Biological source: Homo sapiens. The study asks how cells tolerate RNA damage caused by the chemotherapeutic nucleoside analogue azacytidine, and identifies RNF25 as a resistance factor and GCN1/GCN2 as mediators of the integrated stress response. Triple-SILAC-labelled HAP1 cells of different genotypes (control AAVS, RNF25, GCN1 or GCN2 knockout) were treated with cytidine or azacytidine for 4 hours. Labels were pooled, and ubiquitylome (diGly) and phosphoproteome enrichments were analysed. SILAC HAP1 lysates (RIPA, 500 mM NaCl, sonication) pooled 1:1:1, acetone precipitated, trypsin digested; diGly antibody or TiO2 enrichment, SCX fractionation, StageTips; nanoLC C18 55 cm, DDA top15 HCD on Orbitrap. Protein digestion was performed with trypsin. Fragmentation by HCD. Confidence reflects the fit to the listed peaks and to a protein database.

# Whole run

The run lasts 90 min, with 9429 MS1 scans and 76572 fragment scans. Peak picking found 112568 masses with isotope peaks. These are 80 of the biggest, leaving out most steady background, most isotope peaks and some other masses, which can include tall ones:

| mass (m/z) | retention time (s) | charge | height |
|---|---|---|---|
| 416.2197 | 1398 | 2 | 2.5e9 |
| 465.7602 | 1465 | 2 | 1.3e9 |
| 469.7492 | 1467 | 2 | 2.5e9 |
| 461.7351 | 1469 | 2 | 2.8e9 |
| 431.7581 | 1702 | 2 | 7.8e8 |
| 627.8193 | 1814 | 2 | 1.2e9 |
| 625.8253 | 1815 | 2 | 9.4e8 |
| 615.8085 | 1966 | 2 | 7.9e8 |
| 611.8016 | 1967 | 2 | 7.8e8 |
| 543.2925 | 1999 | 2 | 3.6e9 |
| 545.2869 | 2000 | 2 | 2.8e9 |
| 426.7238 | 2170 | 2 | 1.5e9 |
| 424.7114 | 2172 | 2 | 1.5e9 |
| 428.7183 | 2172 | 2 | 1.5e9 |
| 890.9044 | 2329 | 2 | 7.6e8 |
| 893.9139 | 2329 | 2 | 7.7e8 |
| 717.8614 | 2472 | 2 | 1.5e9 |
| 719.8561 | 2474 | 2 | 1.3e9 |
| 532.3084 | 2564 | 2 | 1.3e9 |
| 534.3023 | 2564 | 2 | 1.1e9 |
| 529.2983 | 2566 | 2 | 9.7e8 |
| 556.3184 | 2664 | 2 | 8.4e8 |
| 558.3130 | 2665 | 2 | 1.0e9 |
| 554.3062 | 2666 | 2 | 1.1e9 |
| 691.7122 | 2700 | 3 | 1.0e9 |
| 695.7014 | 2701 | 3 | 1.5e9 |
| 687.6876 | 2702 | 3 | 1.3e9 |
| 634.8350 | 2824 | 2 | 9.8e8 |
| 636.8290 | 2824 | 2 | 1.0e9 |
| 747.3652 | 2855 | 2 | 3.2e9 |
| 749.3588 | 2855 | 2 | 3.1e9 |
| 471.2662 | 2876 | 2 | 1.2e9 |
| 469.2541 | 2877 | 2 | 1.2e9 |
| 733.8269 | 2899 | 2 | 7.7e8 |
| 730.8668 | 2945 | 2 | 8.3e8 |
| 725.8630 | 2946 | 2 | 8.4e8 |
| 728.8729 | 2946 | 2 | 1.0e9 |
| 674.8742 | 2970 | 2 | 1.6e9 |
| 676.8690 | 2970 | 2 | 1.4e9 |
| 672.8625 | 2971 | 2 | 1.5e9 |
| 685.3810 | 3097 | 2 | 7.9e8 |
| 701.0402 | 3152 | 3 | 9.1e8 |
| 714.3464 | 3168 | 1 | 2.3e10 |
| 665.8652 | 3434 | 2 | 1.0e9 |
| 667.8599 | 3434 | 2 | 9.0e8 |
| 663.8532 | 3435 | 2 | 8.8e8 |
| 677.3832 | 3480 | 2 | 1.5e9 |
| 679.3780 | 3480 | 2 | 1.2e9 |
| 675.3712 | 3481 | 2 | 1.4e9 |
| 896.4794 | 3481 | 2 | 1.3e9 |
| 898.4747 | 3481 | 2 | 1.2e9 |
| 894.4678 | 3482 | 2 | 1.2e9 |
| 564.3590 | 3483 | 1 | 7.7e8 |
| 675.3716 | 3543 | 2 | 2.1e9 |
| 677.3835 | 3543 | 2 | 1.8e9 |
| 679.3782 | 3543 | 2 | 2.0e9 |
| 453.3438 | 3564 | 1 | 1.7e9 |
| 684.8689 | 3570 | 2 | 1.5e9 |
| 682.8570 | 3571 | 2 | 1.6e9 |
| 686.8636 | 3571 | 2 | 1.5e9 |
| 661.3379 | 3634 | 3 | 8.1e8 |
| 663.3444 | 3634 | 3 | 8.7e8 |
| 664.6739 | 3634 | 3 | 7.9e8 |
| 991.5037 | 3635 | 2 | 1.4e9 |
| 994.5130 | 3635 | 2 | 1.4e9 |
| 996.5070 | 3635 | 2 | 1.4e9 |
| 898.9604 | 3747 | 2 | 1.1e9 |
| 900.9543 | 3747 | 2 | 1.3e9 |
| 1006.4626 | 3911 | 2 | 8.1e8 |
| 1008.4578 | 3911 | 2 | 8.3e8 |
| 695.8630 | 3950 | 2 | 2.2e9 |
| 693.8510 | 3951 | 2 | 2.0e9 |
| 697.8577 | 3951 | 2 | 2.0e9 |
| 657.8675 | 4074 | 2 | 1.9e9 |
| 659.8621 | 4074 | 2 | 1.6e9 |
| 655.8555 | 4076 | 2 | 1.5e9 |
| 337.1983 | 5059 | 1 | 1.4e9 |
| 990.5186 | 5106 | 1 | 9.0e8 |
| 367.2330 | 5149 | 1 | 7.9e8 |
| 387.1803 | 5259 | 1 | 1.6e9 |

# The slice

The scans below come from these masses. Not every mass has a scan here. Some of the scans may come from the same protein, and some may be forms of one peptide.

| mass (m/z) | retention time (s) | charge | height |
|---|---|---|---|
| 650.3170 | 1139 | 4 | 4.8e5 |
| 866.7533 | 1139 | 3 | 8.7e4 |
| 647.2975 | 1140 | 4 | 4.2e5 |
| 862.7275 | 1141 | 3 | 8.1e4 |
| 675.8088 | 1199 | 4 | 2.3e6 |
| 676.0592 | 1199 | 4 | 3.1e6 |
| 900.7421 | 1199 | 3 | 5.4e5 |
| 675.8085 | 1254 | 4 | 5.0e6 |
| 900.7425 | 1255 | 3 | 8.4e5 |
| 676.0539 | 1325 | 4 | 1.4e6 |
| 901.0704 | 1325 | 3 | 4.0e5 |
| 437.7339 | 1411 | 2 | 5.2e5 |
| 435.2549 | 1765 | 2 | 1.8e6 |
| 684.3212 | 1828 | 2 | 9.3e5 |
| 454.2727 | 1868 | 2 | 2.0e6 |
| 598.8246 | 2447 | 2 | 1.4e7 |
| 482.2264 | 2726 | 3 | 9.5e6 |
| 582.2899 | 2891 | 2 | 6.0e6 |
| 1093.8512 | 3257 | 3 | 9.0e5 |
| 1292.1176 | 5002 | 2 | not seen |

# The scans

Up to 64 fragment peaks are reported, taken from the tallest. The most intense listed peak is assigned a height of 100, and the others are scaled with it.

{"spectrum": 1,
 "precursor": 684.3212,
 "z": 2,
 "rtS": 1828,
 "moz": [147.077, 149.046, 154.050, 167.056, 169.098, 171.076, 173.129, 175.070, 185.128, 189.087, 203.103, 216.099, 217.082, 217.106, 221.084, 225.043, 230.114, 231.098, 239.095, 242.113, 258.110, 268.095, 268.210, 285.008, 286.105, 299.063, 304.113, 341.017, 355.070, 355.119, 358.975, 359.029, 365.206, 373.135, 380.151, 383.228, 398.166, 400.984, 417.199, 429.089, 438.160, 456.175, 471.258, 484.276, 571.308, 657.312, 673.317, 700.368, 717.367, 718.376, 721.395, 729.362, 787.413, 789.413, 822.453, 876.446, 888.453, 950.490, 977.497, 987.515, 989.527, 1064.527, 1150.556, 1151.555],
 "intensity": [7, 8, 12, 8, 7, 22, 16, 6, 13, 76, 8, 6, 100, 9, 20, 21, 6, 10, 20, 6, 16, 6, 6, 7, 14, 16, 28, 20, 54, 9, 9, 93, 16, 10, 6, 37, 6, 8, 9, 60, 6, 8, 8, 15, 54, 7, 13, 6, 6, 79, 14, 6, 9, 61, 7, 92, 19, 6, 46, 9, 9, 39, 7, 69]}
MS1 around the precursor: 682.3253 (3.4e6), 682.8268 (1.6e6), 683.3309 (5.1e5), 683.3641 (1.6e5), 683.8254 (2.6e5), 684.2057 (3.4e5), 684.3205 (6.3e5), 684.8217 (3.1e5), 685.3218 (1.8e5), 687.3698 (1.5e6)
Candidate sequences:
#1 SESSTSAFSTPTR(+10) 0.99
Marked peaks:
internal SS-CO: 147.077
internal SS: 175.070
y1: 185.128
a2: 189.087
b2: 217.082
b3-H2O: 286.105
b3: 304.113
b4-H2O: 373.135
y3: 383.228
y4: 484.276
y5: 571.308
y6-H2O: 700.368
y6: 718.376
y7: 789.413
y8: 876.446
y9: 977.497
y10: 1064.527
y11: 1151.555

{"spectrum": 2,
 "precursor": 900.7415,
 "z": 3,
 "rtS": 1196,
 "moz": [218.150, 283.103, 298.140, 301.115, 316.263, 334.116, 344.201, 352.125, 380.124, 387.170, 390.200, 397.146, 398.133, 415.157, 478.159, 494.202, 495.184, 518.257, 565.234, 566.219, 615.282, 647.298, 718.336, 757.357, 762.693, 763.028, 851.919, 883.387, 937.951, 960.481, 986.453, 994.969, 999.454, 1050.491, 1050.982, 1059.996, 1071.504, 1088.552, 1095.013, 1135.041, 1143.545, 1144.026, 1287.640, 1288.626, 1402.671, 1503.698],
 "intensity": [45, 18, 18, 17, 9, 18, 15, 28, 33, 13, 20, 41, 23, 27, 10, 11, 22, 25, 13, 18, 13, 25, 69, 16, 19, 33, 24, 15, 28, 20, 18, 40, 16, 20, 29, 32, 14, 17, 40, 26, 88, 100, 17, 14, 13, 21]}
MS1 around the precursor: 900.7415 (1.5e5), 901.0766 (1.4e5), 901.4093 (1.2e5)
Candidate sequences:
#1 EGNNPAENGDAKTDQAQK(gg)AEGAGDAK 0.99
Marked peaks:
y2: 218.150
b3-H2O: 283.103
internal PAE: 298.140
b3: 301.115
y4: 390.200
b4-H2O: 397.146
b4-NH3: 398.133
b4: 415.157
b5-H2O: 494.202
b5-NH3: 495.184
y6: 518.257
b6-H2O: 565.234
b6-NH3: 566.219
y7: 647.298
y8: 718.336
y16++: 851.919
y18++: 937.951
y9: 960.481
y19-NH3++: 986.453
y19++: 994.969
y20-H2O++: 1050.491
y20-NH3++: 1050.982
y10-NH3: 1071.504
y10: 1088.552
y21++: 1095.013
y22-NH3++: 1135.041
y22++: 1143.545
y12: 1287.640
y13: 1402.671
y14: 1503.698

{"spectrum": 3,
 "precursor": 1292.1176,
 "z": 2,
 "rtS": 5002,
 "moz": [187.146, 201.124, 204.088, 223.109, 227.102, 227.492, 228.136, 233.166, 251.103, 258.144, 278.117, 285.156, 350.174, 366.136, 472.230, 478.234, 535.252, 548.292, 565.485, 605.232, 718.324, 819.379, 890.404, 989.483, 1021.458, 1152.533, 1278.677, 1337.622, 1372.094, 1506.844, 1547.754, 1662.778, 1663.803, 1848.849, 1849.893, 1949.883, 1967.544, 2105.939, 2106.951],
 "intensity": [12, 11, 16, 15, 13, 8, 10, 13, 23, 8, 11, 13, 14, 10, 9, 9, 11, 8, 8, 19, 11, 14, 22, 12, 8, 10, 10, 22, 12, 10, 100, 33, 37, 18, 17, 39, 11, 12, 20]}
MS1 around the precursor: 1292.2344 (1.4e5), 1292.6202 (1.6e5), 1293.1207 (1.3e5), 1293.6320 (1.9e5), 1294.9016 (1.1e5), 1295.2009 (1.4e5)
Candidate sequences:
#1 SYVQGVTWDPLGQYVATLSC[+125.0477]DR 0.90
Marked peaks:
internal VT: 201.124
a2: 223.109
internal VQ: 228.136
b2: 251.103
internal GVT: 258.144
internal VQG: 285.156
b3: 350.174
b4: 478.234
b5: 535.252
y4: 605.232
y5: 718.324
y6: 819.379
y7: 890.404
y8: 989.483
y9: 1152.533
y11: 1337.622
y13: 1547.754
y14: 1662.778
y15: 1848.849
y16: 1949.883

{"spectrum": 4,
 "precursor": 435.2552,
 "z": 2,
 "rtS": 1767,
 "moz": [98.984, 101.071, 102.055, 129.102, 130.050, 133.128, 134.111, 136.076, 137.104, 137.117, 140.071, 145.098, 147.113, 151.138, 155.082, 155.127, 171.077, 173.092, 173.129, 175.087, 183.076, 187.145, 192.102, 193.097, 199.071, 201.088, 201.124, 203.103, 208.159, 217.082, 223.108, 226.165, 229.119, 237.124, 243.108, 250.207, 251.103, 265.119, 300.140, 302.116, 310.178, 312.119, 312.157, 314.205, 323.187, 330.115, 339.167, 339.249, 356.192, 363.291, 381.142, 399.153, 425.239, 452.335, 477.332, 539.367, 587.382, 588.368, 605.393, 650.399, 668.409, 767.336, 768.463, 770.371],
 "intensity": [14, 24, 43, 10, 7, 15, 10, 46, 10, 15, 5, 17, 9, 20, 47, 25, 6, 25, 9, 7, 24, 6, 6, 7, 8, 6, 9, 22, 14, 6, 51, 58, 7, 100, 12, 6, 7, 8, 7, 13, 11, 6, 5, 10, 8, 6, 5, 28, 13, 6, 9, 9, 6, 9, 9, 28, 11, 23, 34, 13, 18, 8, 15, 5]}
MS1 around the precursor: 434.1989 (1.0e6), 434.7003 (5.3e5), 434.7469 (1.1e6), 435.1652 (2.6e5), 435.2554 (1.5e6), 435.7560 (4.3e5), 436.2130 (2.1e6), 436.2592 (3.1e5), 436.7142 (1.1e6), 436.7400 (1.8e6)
Candidate sequences:
#1 TYQNLVK(+4) 0.99
Marked peaks:
immonium Q: 101.071
y1-H2O: 133.128
y1-NH3: 134.111
immonium Y: 136.076
y1: 151.138
a2: 237.124
y2: 250.207
b2: 265.119
internal QNL: 356.192
y3: 363.291
y4: 477.332
y5-NH3: 588.368
y5: 605.393
y6: 768.463

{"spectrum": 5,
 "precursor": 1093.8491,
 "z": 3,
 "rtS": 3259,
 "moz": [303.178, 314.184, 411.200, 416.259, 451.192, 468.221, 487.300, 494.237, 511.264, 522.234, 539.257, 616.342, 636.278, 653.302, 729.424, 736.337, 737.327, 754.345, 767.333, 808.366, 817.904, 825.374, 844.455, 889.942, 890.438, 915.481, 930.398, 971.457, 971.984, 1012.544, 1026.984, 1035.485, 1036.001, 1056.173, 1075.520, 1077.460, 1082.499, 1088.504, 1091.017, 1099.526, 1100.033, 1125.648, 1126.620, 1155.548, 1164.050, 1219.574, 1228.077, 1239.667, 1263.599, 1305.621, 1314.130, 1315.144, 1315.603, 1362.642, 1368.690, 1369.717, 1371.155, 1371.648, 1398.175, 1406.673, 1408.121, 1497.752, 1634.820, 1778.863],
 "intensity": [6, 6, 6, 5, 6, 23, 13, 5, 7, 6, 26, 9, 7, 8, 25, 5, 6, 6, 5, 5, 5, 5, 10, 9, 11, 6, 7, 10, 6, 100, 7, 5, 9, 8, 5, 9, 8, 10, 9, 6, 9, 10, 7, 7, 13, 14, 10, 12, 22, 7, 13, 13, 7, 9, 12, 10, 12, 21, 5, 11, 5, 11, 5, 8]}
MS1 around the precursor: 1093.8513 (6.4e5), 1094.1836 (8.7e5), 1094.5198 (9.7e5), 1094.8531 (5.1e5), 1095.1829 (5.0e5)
Candidate sequences:
#1 (pyro)-QNK(gg)ANTAQEQQYGSHEENLPADLEALQR 0.99
Marked peaks:
y2: 303.178
internal K(gg)A: 314.184
y3: 416.259
b3-NH3: 451.192
b3: 468.221
y4: 487.300
a4: 511.264
b4-NH3: 522.234
b4: 539.257
y5: 616.342
b5-NH3: 636.278
b5: 653.302
y6: 729.424
b6-H2O: 736.337
b6-NH3: 737.327
b6: 754.345
b7-NH3: 808.366
y14++: 817.904
b7: 825.374
y7: 844.455
y16++: 889.942
y16++ iso1: 890.438
y8: 915.481
y17++: 971.457
y9: 1012.544
y18-NH3++: 1026.984
y18++: 1035.485
b9: 1082.499
y19-NH3++: 1091.017
y19++: 1099.526
y19++ iso1: 1100.033
y20-NH3++: 1155.548
y20++: 1164.050
y21-NH3++: 1219.574
y21++: 1228.077
y11: 1239.667
y22++: 1263.599
y23-NH3++: 1305.621
y23++: 1314.130
y24-NH3++: 1362.642
y12: 1368.690
y24++: 1371.155
y24++ iso1: 1371.648
y25++: 1406.673
y13: 1497.752
y14: 1634.820
y16: 1778.863

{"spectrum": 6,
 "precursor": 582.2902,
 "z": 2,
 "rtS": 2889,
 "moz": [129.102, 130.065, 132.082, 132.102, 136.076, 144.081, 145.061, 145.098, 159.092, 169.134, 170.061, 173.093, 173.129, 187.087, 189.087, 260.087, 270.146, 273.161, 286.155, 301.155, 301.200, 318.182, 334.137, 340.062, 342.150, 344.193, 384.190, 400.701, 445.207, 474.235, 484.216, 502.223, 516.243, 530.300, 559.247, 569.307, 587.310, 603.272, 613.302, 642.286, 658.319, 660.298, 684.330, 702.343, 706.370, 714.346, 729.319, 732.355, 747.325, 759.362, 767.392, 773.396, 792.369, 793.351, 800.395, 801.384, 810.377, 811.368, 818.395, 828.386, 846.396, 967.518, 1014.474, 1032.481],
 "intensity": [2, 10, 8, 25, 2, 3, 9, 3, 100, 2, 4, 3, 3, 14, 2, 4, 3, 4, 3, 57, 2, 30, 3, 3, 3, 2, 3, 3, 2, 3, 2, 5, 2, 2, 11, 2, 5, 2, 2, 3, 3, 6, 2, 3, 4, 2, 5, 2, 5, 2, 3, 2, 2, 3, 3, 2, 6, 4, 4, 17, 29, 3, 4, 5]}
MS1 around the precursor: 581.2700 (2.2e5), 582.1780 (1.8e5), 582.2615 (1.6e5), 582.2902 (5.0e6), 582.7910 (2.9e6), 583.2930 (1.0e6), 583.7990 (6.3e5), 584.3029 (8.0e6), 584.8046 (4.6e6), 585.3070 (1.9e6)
Candidate sequences:
#1 SGDGK(gg)TSVWI 0.98
Marked peaks:
y1: 132.102
b2: 145.061
immonium W: 159.092
internal TS: 189.087
b3: 260.087
internal VW: 286.155
y2: 318.182
internal K(gg)T: 344.193
internal TSVW: 474.235
internal DGK(gg)T: 516.243
b5: 559.247
b6-H2O: 642.286
b6: 660.298
b7-H2O: 729.319
b7: 747.325
b8-H2O: 828.386
b8: 846.396
b9-H2O: 1014.474
b9: 1032.481

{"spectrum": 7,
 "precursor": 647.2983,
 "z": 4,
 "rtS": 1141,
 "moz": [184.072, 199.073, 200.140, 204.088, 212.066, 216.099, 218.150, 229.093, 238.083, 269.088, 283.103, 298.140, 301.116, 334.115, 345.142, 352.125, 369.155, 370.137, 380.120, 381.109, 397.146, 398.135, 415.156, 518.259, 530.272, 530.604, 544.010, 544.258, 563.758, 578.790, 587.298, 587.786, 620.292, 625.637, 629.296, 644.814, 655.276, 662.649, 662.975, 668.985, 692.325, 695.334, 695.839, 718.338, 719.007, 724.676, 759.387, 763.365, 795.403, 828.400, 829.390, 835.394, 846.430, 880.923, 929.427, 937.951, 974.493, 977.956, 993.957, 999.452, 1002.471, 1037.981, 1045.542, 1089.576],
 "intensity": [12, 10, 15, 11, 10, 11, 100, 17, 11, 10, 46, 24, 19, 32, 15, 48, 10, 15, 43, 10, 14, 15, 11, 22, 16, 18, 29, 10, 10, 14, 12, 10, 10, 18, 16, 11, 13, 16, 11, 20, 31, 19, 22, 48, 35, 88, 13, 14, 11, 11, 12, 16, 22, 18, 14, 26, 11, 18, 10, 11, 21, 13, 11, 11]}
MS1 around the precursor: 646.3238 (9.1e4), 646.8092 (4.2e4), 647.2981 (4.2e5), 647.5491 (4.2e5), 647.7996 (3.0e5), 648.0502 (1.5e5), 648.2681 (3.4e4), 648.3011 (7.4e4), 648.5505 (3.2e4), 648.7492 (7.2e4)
Compared with scan 2, this peptide measures about 114.04 Da lighter. Recurring here: that scan's b3, b4, y2, y6 and y8. Shifted by that mass, divided by the ion's charge: that scan's y9 to 846.430, y10 to 974.493, y18++ to 880.923, y19++ to 937.951, y21++ to 1037.981.
Candidate sequences:
#1 EGNNPAENGDAKTDQAQKAEGAGDAK 0.99
Marked peaks:
y2-H2O: 200.140
y2: 218.150
internal NN: 229.093
b3-H2O: 283.103
internal PAE: 298.140
b3: 301.116
internal TDQ: 345.142
b4-H2O: 397.146
b4-NH3: 398.135
b4: 415.156
y6: 518.259
y16+++: 530.272
y16+++ iso1: 530.604
y12-NH3++: 578.790
y12++: 587.298
y19+++: 625.637
y7-H2O: 629.296
y13++: 644.814
y21+++: 692.325
y14++: 695.334
y14++ iso1: 695.839
y8: 718.338
y22+++: 724.676
y15++: 759.387
y9-NH3: 829.390
y9: 846.430
y18++: 880.923
y19-NH3++: 929.427
y19++: 937.951
y10: 974.493
y20-NH3++: 993.957
y20++: 1002.471
y21++: 1037.981
y11: 1045.542

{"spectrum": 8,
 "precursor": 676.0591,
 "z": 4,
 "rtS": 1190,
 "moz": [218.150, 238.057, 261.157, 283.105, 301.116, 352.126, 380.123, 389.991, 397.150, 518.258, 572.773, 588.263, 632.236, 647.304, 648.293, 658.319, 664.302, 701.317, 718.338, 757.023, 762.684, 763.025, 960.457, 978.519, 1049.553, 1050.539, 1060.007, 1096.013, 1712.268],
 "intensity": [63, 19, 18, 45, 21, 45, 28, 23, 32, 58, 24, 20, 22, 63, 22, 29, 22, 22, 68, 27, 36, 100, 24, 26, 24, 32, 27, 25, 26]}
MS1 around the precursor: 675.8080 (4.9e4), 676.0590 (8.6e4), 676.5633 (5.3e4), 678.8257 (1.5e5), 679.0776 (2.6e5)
Candidate sequences:
#1 EGNNPAENGDAKTDQAQK(gg)AEGAGDAK as its M+1 isotope 0.65
#2 EGNNPAENGDAK(gg)TDQAQKAEGAGDAK as its M+1 isotope 0.10
#3 EGNNPAEN(deam)GDAKTDQAQK(gg)AEGAGDAK 0.10
Marked peaks (best match):
y2: 218.150
b3-H2O: 283.105
b3: 301.116
b4-H2O: 397.150
y6: 518.258
y7: 647.304
y8-NH3: 701.317
y8: 718.338
y22+++: 762.684
y22+++ iso1: 763.025
y9: 960.457

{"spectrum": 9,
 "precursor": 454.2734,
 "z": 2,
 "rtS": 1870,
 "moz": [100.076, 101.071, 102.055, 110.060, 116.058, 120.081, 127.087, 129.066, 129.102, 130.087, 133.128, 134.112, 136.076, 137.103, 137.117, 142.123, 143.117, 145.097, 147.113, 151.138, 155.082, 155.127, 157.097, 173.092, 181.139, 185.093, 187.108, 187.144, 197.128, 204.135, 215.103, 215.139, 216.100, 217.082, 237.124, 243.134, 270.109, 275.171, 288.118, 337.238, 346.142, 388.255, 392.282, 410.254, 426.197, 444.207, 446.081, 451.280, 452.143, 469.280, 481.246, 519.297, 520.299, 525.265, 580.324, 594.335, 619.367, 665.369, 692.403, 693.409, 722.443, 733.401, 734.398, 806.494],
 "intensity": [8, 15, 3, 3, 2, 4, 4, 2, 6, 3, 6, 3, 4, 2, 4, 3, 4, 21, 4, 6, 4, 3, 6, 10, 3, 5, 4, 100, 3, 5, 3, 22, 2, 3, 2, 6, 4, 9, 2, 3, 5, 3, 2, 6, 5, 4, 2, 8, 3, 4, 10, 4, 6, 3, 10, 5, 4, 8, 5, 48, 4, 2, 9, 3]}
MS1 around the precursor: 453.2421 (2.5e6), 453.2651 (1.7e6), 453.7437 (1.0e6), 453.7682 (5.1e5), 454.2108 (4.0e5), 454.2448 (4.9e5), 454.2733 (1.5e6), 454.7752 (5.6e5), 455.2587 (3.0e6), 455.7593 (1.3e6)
Candidate sequences:
#1 TILENSVK(+4) 0.99
Marked peaks:
immonium E: 102.055
y1-H2O: 133.128
y1-NH3: 134.112
y1: 151.138
internal SV: 187.108
a2: 187.144
b2-H2O: 197.128
b2: 215.139
internal LE: 243.134
y3: 337.238
internal LENS: 444.207
y4: 451.280
y5: 580.324
y6: 693.409
y7: 806.494

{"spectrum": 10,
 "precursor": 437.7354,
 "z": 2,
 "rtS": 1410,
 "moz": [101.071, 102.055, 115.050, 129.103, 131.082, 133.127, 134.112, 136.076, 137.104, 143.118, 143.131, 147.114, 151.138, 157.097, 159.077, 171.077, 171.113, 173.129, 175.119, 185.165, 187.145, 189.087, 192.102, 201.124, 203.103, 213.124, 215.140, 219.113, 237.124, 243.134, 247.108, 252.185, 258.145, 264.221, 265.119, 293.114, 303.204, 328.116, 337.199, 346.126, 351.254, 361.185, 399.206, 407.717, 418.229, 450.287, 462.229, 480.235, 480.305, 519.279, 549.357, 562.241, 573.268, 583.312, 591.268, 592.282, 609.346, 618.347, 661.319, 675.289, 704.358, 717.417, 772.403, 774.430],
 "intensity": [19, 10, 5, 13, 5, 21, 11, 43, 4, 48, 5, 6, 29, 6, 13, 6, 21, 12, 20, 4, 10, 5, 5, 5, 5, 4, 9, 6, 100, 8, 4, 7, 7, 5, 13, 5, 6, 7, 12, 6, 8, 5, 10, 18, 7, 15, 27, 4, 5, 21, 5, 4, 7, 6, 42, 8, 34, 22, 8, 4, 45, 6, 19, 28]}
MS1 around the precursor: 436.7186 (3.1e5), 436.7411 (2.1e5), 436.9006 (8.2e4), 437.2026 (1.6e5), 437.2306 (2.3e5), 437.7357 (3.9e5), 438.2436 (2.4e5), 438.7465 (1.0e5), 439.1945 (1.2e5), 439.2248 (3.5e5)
Candidate sequences:
#1 AVIETADR 0.85
Marked peaks:
immonium E: 102.055
a2: 143.118
b2: 171.113
y1: 175.119
y3: 361.185
y4: 462.229
y5-H2O: 573.268
y5: 591.268
y6: 704.358

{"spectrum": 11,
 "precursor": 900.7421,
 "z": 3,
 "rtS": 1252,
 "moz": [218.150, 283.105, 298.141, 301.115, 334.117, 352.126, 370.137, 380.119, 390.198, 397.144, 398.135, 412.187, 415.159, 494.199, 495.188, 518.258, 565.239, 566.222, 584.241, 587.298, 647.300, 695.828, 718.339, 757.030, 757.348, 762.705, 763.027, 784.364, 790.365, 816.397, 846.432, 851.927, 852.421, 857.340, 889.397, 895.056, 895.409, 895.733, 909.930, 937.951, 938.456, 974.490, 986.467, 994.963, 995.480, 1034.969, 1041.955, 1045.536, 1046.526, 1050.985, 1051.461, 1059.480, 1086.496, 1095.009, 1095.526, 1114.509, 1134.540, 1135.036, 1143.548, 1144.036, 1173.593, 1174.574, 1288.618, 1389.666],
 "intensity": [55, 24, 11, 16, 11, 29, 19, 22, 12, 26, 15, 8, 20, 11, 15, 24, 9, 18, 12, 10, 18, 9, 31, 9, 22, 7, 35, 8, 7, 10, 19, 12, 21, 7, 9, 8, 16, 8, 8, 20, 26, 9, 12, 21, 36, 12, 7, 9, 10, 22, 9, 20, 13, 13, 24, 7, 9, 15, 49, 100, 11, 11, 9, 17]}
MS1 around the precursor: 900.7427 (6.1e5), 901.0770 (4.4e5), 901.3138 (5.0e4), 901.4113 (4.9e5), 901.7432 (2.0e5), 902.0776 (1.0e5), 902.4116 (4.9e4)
Same precursor as scan 2. A modification may sit on another residue here, which would move the fragments between the two sites. The peaks in common include that scan's y6, y7, y8, y16++, y18++, y19++, y21++ and y22++.
Candidate sequences:
#1 EGNNPAENGDAK(gg)TDQAQKAEGAGDAK 0.99
Marked peaks:
y2: 218.150
b3-H2O: 283.105
internal PAE: 298.141
b3: 301.115
y4: 390.198
b4-H2O: 397.144
b4-NH3: 398.135
b4: 415.159
b5-H2O: 494.199
b5-NH3: 495.188
y6: 518.258
b6-H2O: 565.239
b6-NH3: 566.222
y12++: 587.298
y7: 647.300
y8: 718.339
y15++: 816.397
y9: 846.432
y16++: 851.927
p-NH3+++: 895.056
y18++: 937.951
y18++ iso1: 938.456
y10: 974.490
y19-NH3++: 986.467
y19++: 994.963
y11: 1045.536
y20-NH3++: 1050.985
y20++: 1059.480
y21-NH3++: 1086.496
y21++: 1095.009
y22-H2O++: 1134.540
y22-NH3++: 1135.036
y22++: 1143.548
y12: 1173.593
y13: 1288.618
y14: 1389.666

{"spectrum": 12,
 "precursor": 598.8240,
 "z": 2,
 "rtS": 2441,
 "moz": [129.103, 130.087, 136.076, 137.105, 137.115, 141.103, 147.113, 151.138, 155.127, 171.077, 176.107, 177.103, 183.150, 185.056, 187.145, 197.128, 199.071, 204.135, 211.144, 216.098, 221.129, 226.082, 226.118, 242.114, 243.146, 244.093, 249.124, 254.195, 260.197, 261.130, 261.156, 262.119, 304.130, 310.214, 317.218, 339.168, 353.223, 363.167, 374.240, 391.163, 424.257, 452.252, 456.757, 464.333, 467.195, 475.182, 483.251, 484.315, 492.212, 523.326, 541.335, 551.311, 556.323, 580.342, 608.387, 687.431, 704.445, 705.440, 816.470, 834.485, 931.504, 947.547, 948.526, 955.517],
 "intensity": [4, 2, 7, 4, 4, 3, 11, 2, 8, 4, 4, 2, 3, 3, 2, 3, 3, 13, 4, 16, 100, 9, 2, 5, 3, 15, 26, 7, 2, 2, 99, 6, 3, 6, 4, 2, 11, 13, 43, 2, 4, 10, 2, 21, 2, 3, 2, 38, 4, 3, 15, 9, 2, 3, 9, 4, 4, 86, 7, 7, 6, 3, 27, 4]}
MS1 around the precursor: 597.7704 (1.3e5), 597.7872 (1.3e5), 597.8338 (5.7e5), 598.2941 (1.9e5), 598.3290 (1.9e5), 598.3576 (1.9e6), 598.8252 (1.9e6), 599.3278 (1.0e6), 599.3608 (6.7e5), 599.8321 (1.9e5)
Candidate sequences:
#1 TFNEPGSPIVK(+8) 0.99
Marked peaks:
y1: 155.127
internal PI-CO: 183.150
internal PI: 211.144
internal NE-CO: 216.098
a2: 221.129
internal NE-H2O: 226.082
internal PGS: 242.114
internal NE: 244.093
b2: 249.124
y2: 254.195
internal FN: 262.119
internal PIV: 310.214
internal PGSP: 339.168
y7++: 353.223
b3: 363.167
internal FNE: 391.163
internal PGSPI: 452.252
y4: 464.333
b4-NH3: 475.182
b4: 492.212
y6: 608.387
y7-H2O: 687.431
y7: 705.440
y8-H2O: 816.470
y8: 834.485
y9-NH3: 931.504
y9: 948.526

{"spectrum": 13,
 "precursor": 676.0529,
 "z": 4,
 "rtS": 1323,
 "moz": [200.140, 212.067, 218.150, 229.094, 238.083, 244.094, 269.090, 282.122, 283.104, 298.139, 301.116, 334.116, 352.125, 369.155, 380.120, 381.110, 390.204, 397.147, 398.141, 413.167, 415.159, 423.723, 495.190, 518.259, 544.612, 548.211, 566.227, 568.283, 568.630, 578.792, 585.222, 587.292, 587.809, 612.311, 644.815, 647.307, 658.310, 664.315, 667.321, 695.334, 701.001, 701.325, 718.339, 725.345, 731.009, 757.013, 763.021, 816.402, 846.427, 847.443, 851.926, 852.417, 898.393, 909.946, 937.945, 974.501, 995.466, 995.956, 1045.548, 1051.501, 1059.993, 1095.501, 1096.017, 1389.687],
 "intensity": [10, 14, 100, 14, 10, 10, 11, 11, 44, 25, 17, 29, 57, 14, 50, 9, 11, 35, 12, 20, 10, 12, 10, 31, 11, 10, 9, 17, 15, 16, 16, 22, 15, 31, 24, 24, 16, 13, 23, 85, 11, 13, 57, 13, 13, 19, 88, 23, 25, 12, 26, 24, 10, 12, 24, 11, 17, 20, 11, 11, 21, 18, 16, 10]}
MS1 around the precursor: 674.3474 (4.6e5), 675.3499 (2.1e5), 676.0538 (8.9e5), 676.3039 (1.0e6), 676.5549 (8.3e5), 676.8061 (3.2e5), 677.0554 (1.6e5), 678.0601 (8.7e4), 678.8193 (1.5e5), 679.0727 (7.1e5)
Against scan 11, this peptide measures about 0.98 Da heavier. The peaks in common include scan 11's y9, y10, y11, y12++, y14, y15++, y16++ and y18++. Shifted by that mass, divided by the ion's charge: scan 11's y19++ to 995.466, y20++ to 1059.993, y21++ to 1095.501.
Candidate sequences:
#1 EGNNPAEN(deam)GDAK(gg)TDQAQKAEGAGDAK 0.90
Marked peaks:
y2-H2O: 200.140
y2: 218.150
internal NN: 229.094
internal DQ: 244.094
b3-H2O: 283.104
internal PAE: 298.139
b3: 301.116
y4: 390.204
b4-H2O: 397.147
internal PAEN(deam): 413.167
b4: 415.159
y9++: 423.723
b5-NH3: 495.190
y6: 518.259
y15+++: 544.612
b6-NH3: 566.227
y16+++: 568.283
y12-NH3++: 578.792
internal PAEN(deam)GD: 585.222
y12++: 587.292
y13++: 644.815
y7: 647.307
y14++: 695.334
y8: 718.339
y22+++: 763.021
y15++: 816.402
y9: 846.427
y16++: 851.926
y18++: 937.945
y10: 974.501
y19++: 995.466
y11: 1045.548
y20++: 1059.993
y21++: 1095.501
y14: 1389.687

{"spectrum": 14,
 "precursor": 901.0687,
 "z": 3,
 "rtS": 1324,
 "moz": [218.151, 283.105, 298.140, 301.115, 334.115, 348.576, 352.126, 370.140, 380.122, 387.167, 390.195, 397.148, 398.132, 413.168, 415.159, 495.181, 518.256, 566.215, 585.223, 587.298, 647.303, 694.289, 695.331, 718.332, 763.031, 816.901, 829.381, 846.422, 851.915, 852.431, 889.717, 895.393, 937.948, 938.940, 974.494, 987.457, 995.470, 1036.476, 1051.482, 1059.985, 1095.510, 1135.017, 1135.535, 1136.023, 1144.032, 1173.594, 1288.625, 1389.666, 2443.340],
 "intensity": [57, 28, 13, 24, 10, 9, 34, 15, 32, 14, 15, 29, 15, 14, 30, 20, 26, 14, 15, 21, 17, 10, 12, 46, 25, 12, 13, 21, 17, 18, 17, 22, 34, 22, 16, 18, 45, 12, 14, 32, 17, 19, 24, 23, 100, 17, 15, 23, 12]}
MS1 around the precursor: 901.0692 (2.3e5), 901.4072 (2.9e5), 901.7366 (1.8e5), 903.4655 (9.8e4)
The same neutral mass as scan 13, in a different charge state and at about the same time. Recurring here: that scan's y12++, y14, y14++, y16++, y18++, y19++, y20++ and y21++.
Candidate sequences:
#1 EGNNPAEN(deam)GDAK(gg)TDQAQKAEGAGDAK 0.90
Marked peaks:
y2: 218.151
b3-H2O: 283.105
internal PAE: 298.140
b3: 301.115
y4: 390.195
b4-H2O: 397.148
b4-NH3: 398.132
internal PAEN(deam): 413.168
b4: 415.159
b5-NH3: 495.181
y6: 518.256
b6-NH3: 566.215
y12++: 587.298
y7: 647.303
b7-H2O: 694.289
y14++: 695.331
y8: 718.332
y9: 846.422
y16++: 851.915
p-NH3+++: 895.393
y18++: 937.948
y10: 974.494
y19++: 995.470
y20-NH3++: 1051.482
y20++: 1059.985
y21++: 1095.510
y22-H2O++: 1135.017
y22++: 1144.032
y12: 1173.594
y13: 1288.625
y14: 1389.666

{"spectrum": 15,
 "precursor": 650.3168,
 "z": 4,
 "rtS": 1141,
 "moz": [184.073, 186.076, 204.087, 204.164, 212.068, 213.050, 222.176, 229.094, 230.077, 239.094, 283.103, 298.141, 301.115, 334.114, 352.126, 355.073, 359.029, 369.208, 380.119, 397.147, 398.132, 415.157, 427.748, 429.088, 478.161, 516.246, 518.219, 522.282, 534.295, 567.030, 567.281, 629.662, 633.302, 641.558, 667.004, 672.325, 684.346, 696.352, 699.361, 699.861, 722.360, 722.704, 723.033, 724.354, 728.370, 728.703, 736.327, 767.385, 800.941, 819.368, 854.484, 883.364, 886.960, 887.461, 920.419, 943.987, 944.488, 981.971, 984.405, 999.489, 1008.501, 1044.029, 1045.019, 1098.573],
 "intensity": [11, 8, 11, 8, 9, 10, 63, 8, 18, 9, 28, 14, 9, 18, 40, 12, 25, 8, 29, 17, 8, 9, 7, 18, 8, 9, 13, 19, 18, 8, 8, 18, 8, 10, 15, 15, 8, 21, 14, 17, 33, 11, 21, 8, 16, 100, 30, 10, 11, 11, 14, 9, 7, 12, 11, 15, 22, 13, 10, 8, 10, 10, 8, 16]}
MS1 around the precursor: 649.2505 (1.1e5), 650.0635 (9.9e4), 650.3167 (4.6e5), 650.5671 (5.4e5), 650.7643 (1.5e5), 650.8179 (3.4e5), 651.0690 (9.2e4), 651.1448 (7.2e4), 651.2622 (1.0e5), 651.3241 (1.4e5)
Relative to scan 7, the neutral mass is about 12.07 Da heavier. Shared peaks include that scan's b3 and b4. Moved by the same mass, divided by the ion's charge: scan 7's y16+++ to 534.295, y18++ to 886.960, y19++ to 943.987, y19+++ to 629.662, y20++ to 1008.501.
Candidate sequences:
#1 EGNNPAENGDAK(+4)TDQAQK(+4)AEGAGDAK(+4) 0.99
Marked peaks:
y2-H2O: 204.164
y2: 222.176
internal NN: 229.094
b3-H2O: 283.103
internal PAE: 298.141
b3: 301.115
b4-H2O: 397.147
b4-NH3: 398.132
b4: 415.157
y9++: 427.748
y6: 522.282
y16+++: 534.295
y19+++: 629.662
y21+++: 696.352
y14++: 699.361
y14++ iso1: 699.861
y8: 722.360
y22+++: 728.703
y16++: 800.941
y9: 854.484
b9: 883.364
y18++: 886.960
y18++ iso1: 887.461
y19++: 943.987
y19++ iso1: 944.488
y20-H2O++: 999.489
y20++: 1008.501
y21++: 1044.029

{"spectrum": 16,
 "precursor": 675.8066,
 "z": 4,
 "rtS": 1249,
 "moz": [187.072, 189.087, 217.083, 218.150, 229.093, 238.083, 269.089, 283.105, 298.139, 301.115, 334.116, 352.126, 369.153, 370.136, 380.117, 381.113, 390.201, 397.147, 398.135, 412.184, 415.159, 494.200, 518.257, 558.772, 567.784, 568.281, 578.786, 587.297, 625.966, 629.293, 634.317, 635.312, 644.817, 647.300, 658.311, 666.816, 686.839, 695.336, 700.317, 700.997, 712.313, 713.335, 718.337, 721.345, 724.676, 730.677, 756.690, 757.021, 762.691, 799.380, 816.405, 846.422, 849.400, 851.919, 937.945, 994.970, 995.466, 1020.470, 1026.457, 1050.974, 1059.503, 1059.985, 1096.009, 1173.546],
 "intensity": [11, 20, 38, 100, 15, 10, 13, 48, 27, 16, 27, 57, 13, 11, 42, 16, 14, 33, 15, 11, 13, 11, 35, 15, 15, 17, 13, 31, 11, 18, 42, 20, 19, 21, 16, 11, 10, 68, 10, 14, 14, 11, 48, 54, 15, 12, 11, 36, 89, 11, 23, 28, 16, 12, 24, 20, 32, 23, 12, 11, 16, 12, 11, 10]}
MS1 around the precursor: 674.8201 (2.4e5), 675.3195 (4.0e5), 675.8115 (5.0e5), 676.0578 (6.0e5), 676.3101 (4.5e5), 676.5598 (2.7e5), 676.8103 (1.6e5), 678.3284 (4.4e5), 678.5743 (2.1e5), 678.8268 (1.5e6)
The same neutral mass as scan 2, in a different charge state. A modification may sit on another residue here, which would move the fragments between the two sites. The peaks in common include scan 2's y2, y4, y6, y7, y8, y16++, y18++ and y19++.
Candidate sequences:
#1 EGNNPAENGDAK(gg)TDQAQKAEGAGDAK 0.99
Marked peaks:
b2: 187.072
internal TD-CO: 189.087
internal TD: 217.083
y2: 218.150
internal NN: 229.093
b3-H2O: 283.105
internal PAE: 298.139
b3: 301.115
y4: 390.201
b4-H2O: 397.147
b4-NH3: 398.135
internal NPAE: 412.184
b4: 415.159
b5-H2O: 494.200
y6: 518.257
y16+++: 568.281
y12-NH3++: 578.786
y12++: 587.297
y7-H2O: 629.293
y13++: 644.817
y7: 647.300
y14++: 695.336
y8: 718.337
y22+++: 762.691
y15++: 816.405
y16++: 851.919
y18++: 937.945
y19++: 994.970
y19++ iso1: 995.466
y20-NH3++: 1050.974
y20++: 1059.503

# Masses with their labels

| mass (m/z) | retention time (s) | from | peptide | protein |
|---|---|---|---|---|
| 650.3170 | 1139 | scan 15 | EGNNPAENGDAK(+4)TDQAQK(+4)AEGAGDAK(+4) | HMGN2 |
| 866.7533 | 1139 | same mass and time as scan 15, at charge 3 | EGNNPAENGDAK(+4)TDQAQK(+4)AEGAGDAK(+4) | HMGN2 |
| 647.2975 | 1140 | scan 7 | EGNNPAENGDAKTDQAQKAEGAGDAK | HMGN2 |
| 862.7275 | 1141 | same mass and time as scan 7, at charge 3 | EGNNPAENGDAKTDQAQKAEGAGDAK | HMGN2 |
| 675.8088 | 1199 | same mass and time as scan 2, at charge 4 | EGNNPAENGDAKTDQAQK(gg)AEGAGDAK | HMGN2 |
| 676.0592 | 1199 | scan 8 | EGNNPAENGDAKTDQAQK(gg)AEGAGDAK as its M+1 isotope (modification uncertain) | HMGN2 |
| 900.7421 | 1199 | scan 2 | EGNNPAENGDAKTDQAQK(gg)AEGAGDAK | HMGN2 |
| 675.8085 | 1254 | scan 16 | EGNNPAENGDAK(gg)TDQAQKAEGAGDAK | HMGN2 |
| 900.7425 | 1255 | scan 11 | EGNNPAENGDAK(gg)TDQAQKAEGAGDAK | HMGN2 |
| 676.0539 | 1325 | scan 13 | EGNNPAEN(deam)GDAK(gg)TDQAQKAEGAGDAK | HMGN2 |
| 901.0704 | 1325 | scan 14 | EGNNPAEN(deam)GDAK(gg)TDQAQKAEGAGDAK | HMGN2 |
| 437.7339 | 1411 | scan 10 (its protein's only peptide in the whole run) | AVIETADR | PPID (rests on one peptide) |
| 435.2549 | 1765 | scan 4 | TYQNLVK(+4) | PHIP |
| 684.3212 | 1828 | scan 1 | SESSTSAFSTPTR(+10) | PHIP |
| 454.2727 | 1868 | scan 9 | TILENSVK(+4) | PHIP |
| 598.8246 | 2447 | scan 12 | TFNEPGSPIVK(+8) | PHIP |
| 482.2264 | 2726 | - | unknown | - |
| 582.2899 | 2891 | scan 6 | SGDGK(gg)TSVWI | GJC1 |
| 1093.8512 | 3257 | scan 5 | (pyro)-QNK(gg)ANTAQEQQYGSHEENLPADLEALQR | GJC1 |
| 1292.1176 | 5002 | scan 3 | SYVQGVTWDPLGQYVATLSC[+125.0477]DR | CHAF1B |

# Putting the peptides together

- Scans 1, 4, 9 and 12: 4 peptides of PH-interacting protein (PHIP, Q8WWQ0). These scans cover residues 59-65, 1237-1247, 1471-1483 and 1543-1550 of its 1821 residues.
- Scans 5 and 6: 2 peptides of Gap junction gamma-1 protein (GJC1, P36383). These scans cover residues 313-340 and 387-396 of its 396 residues.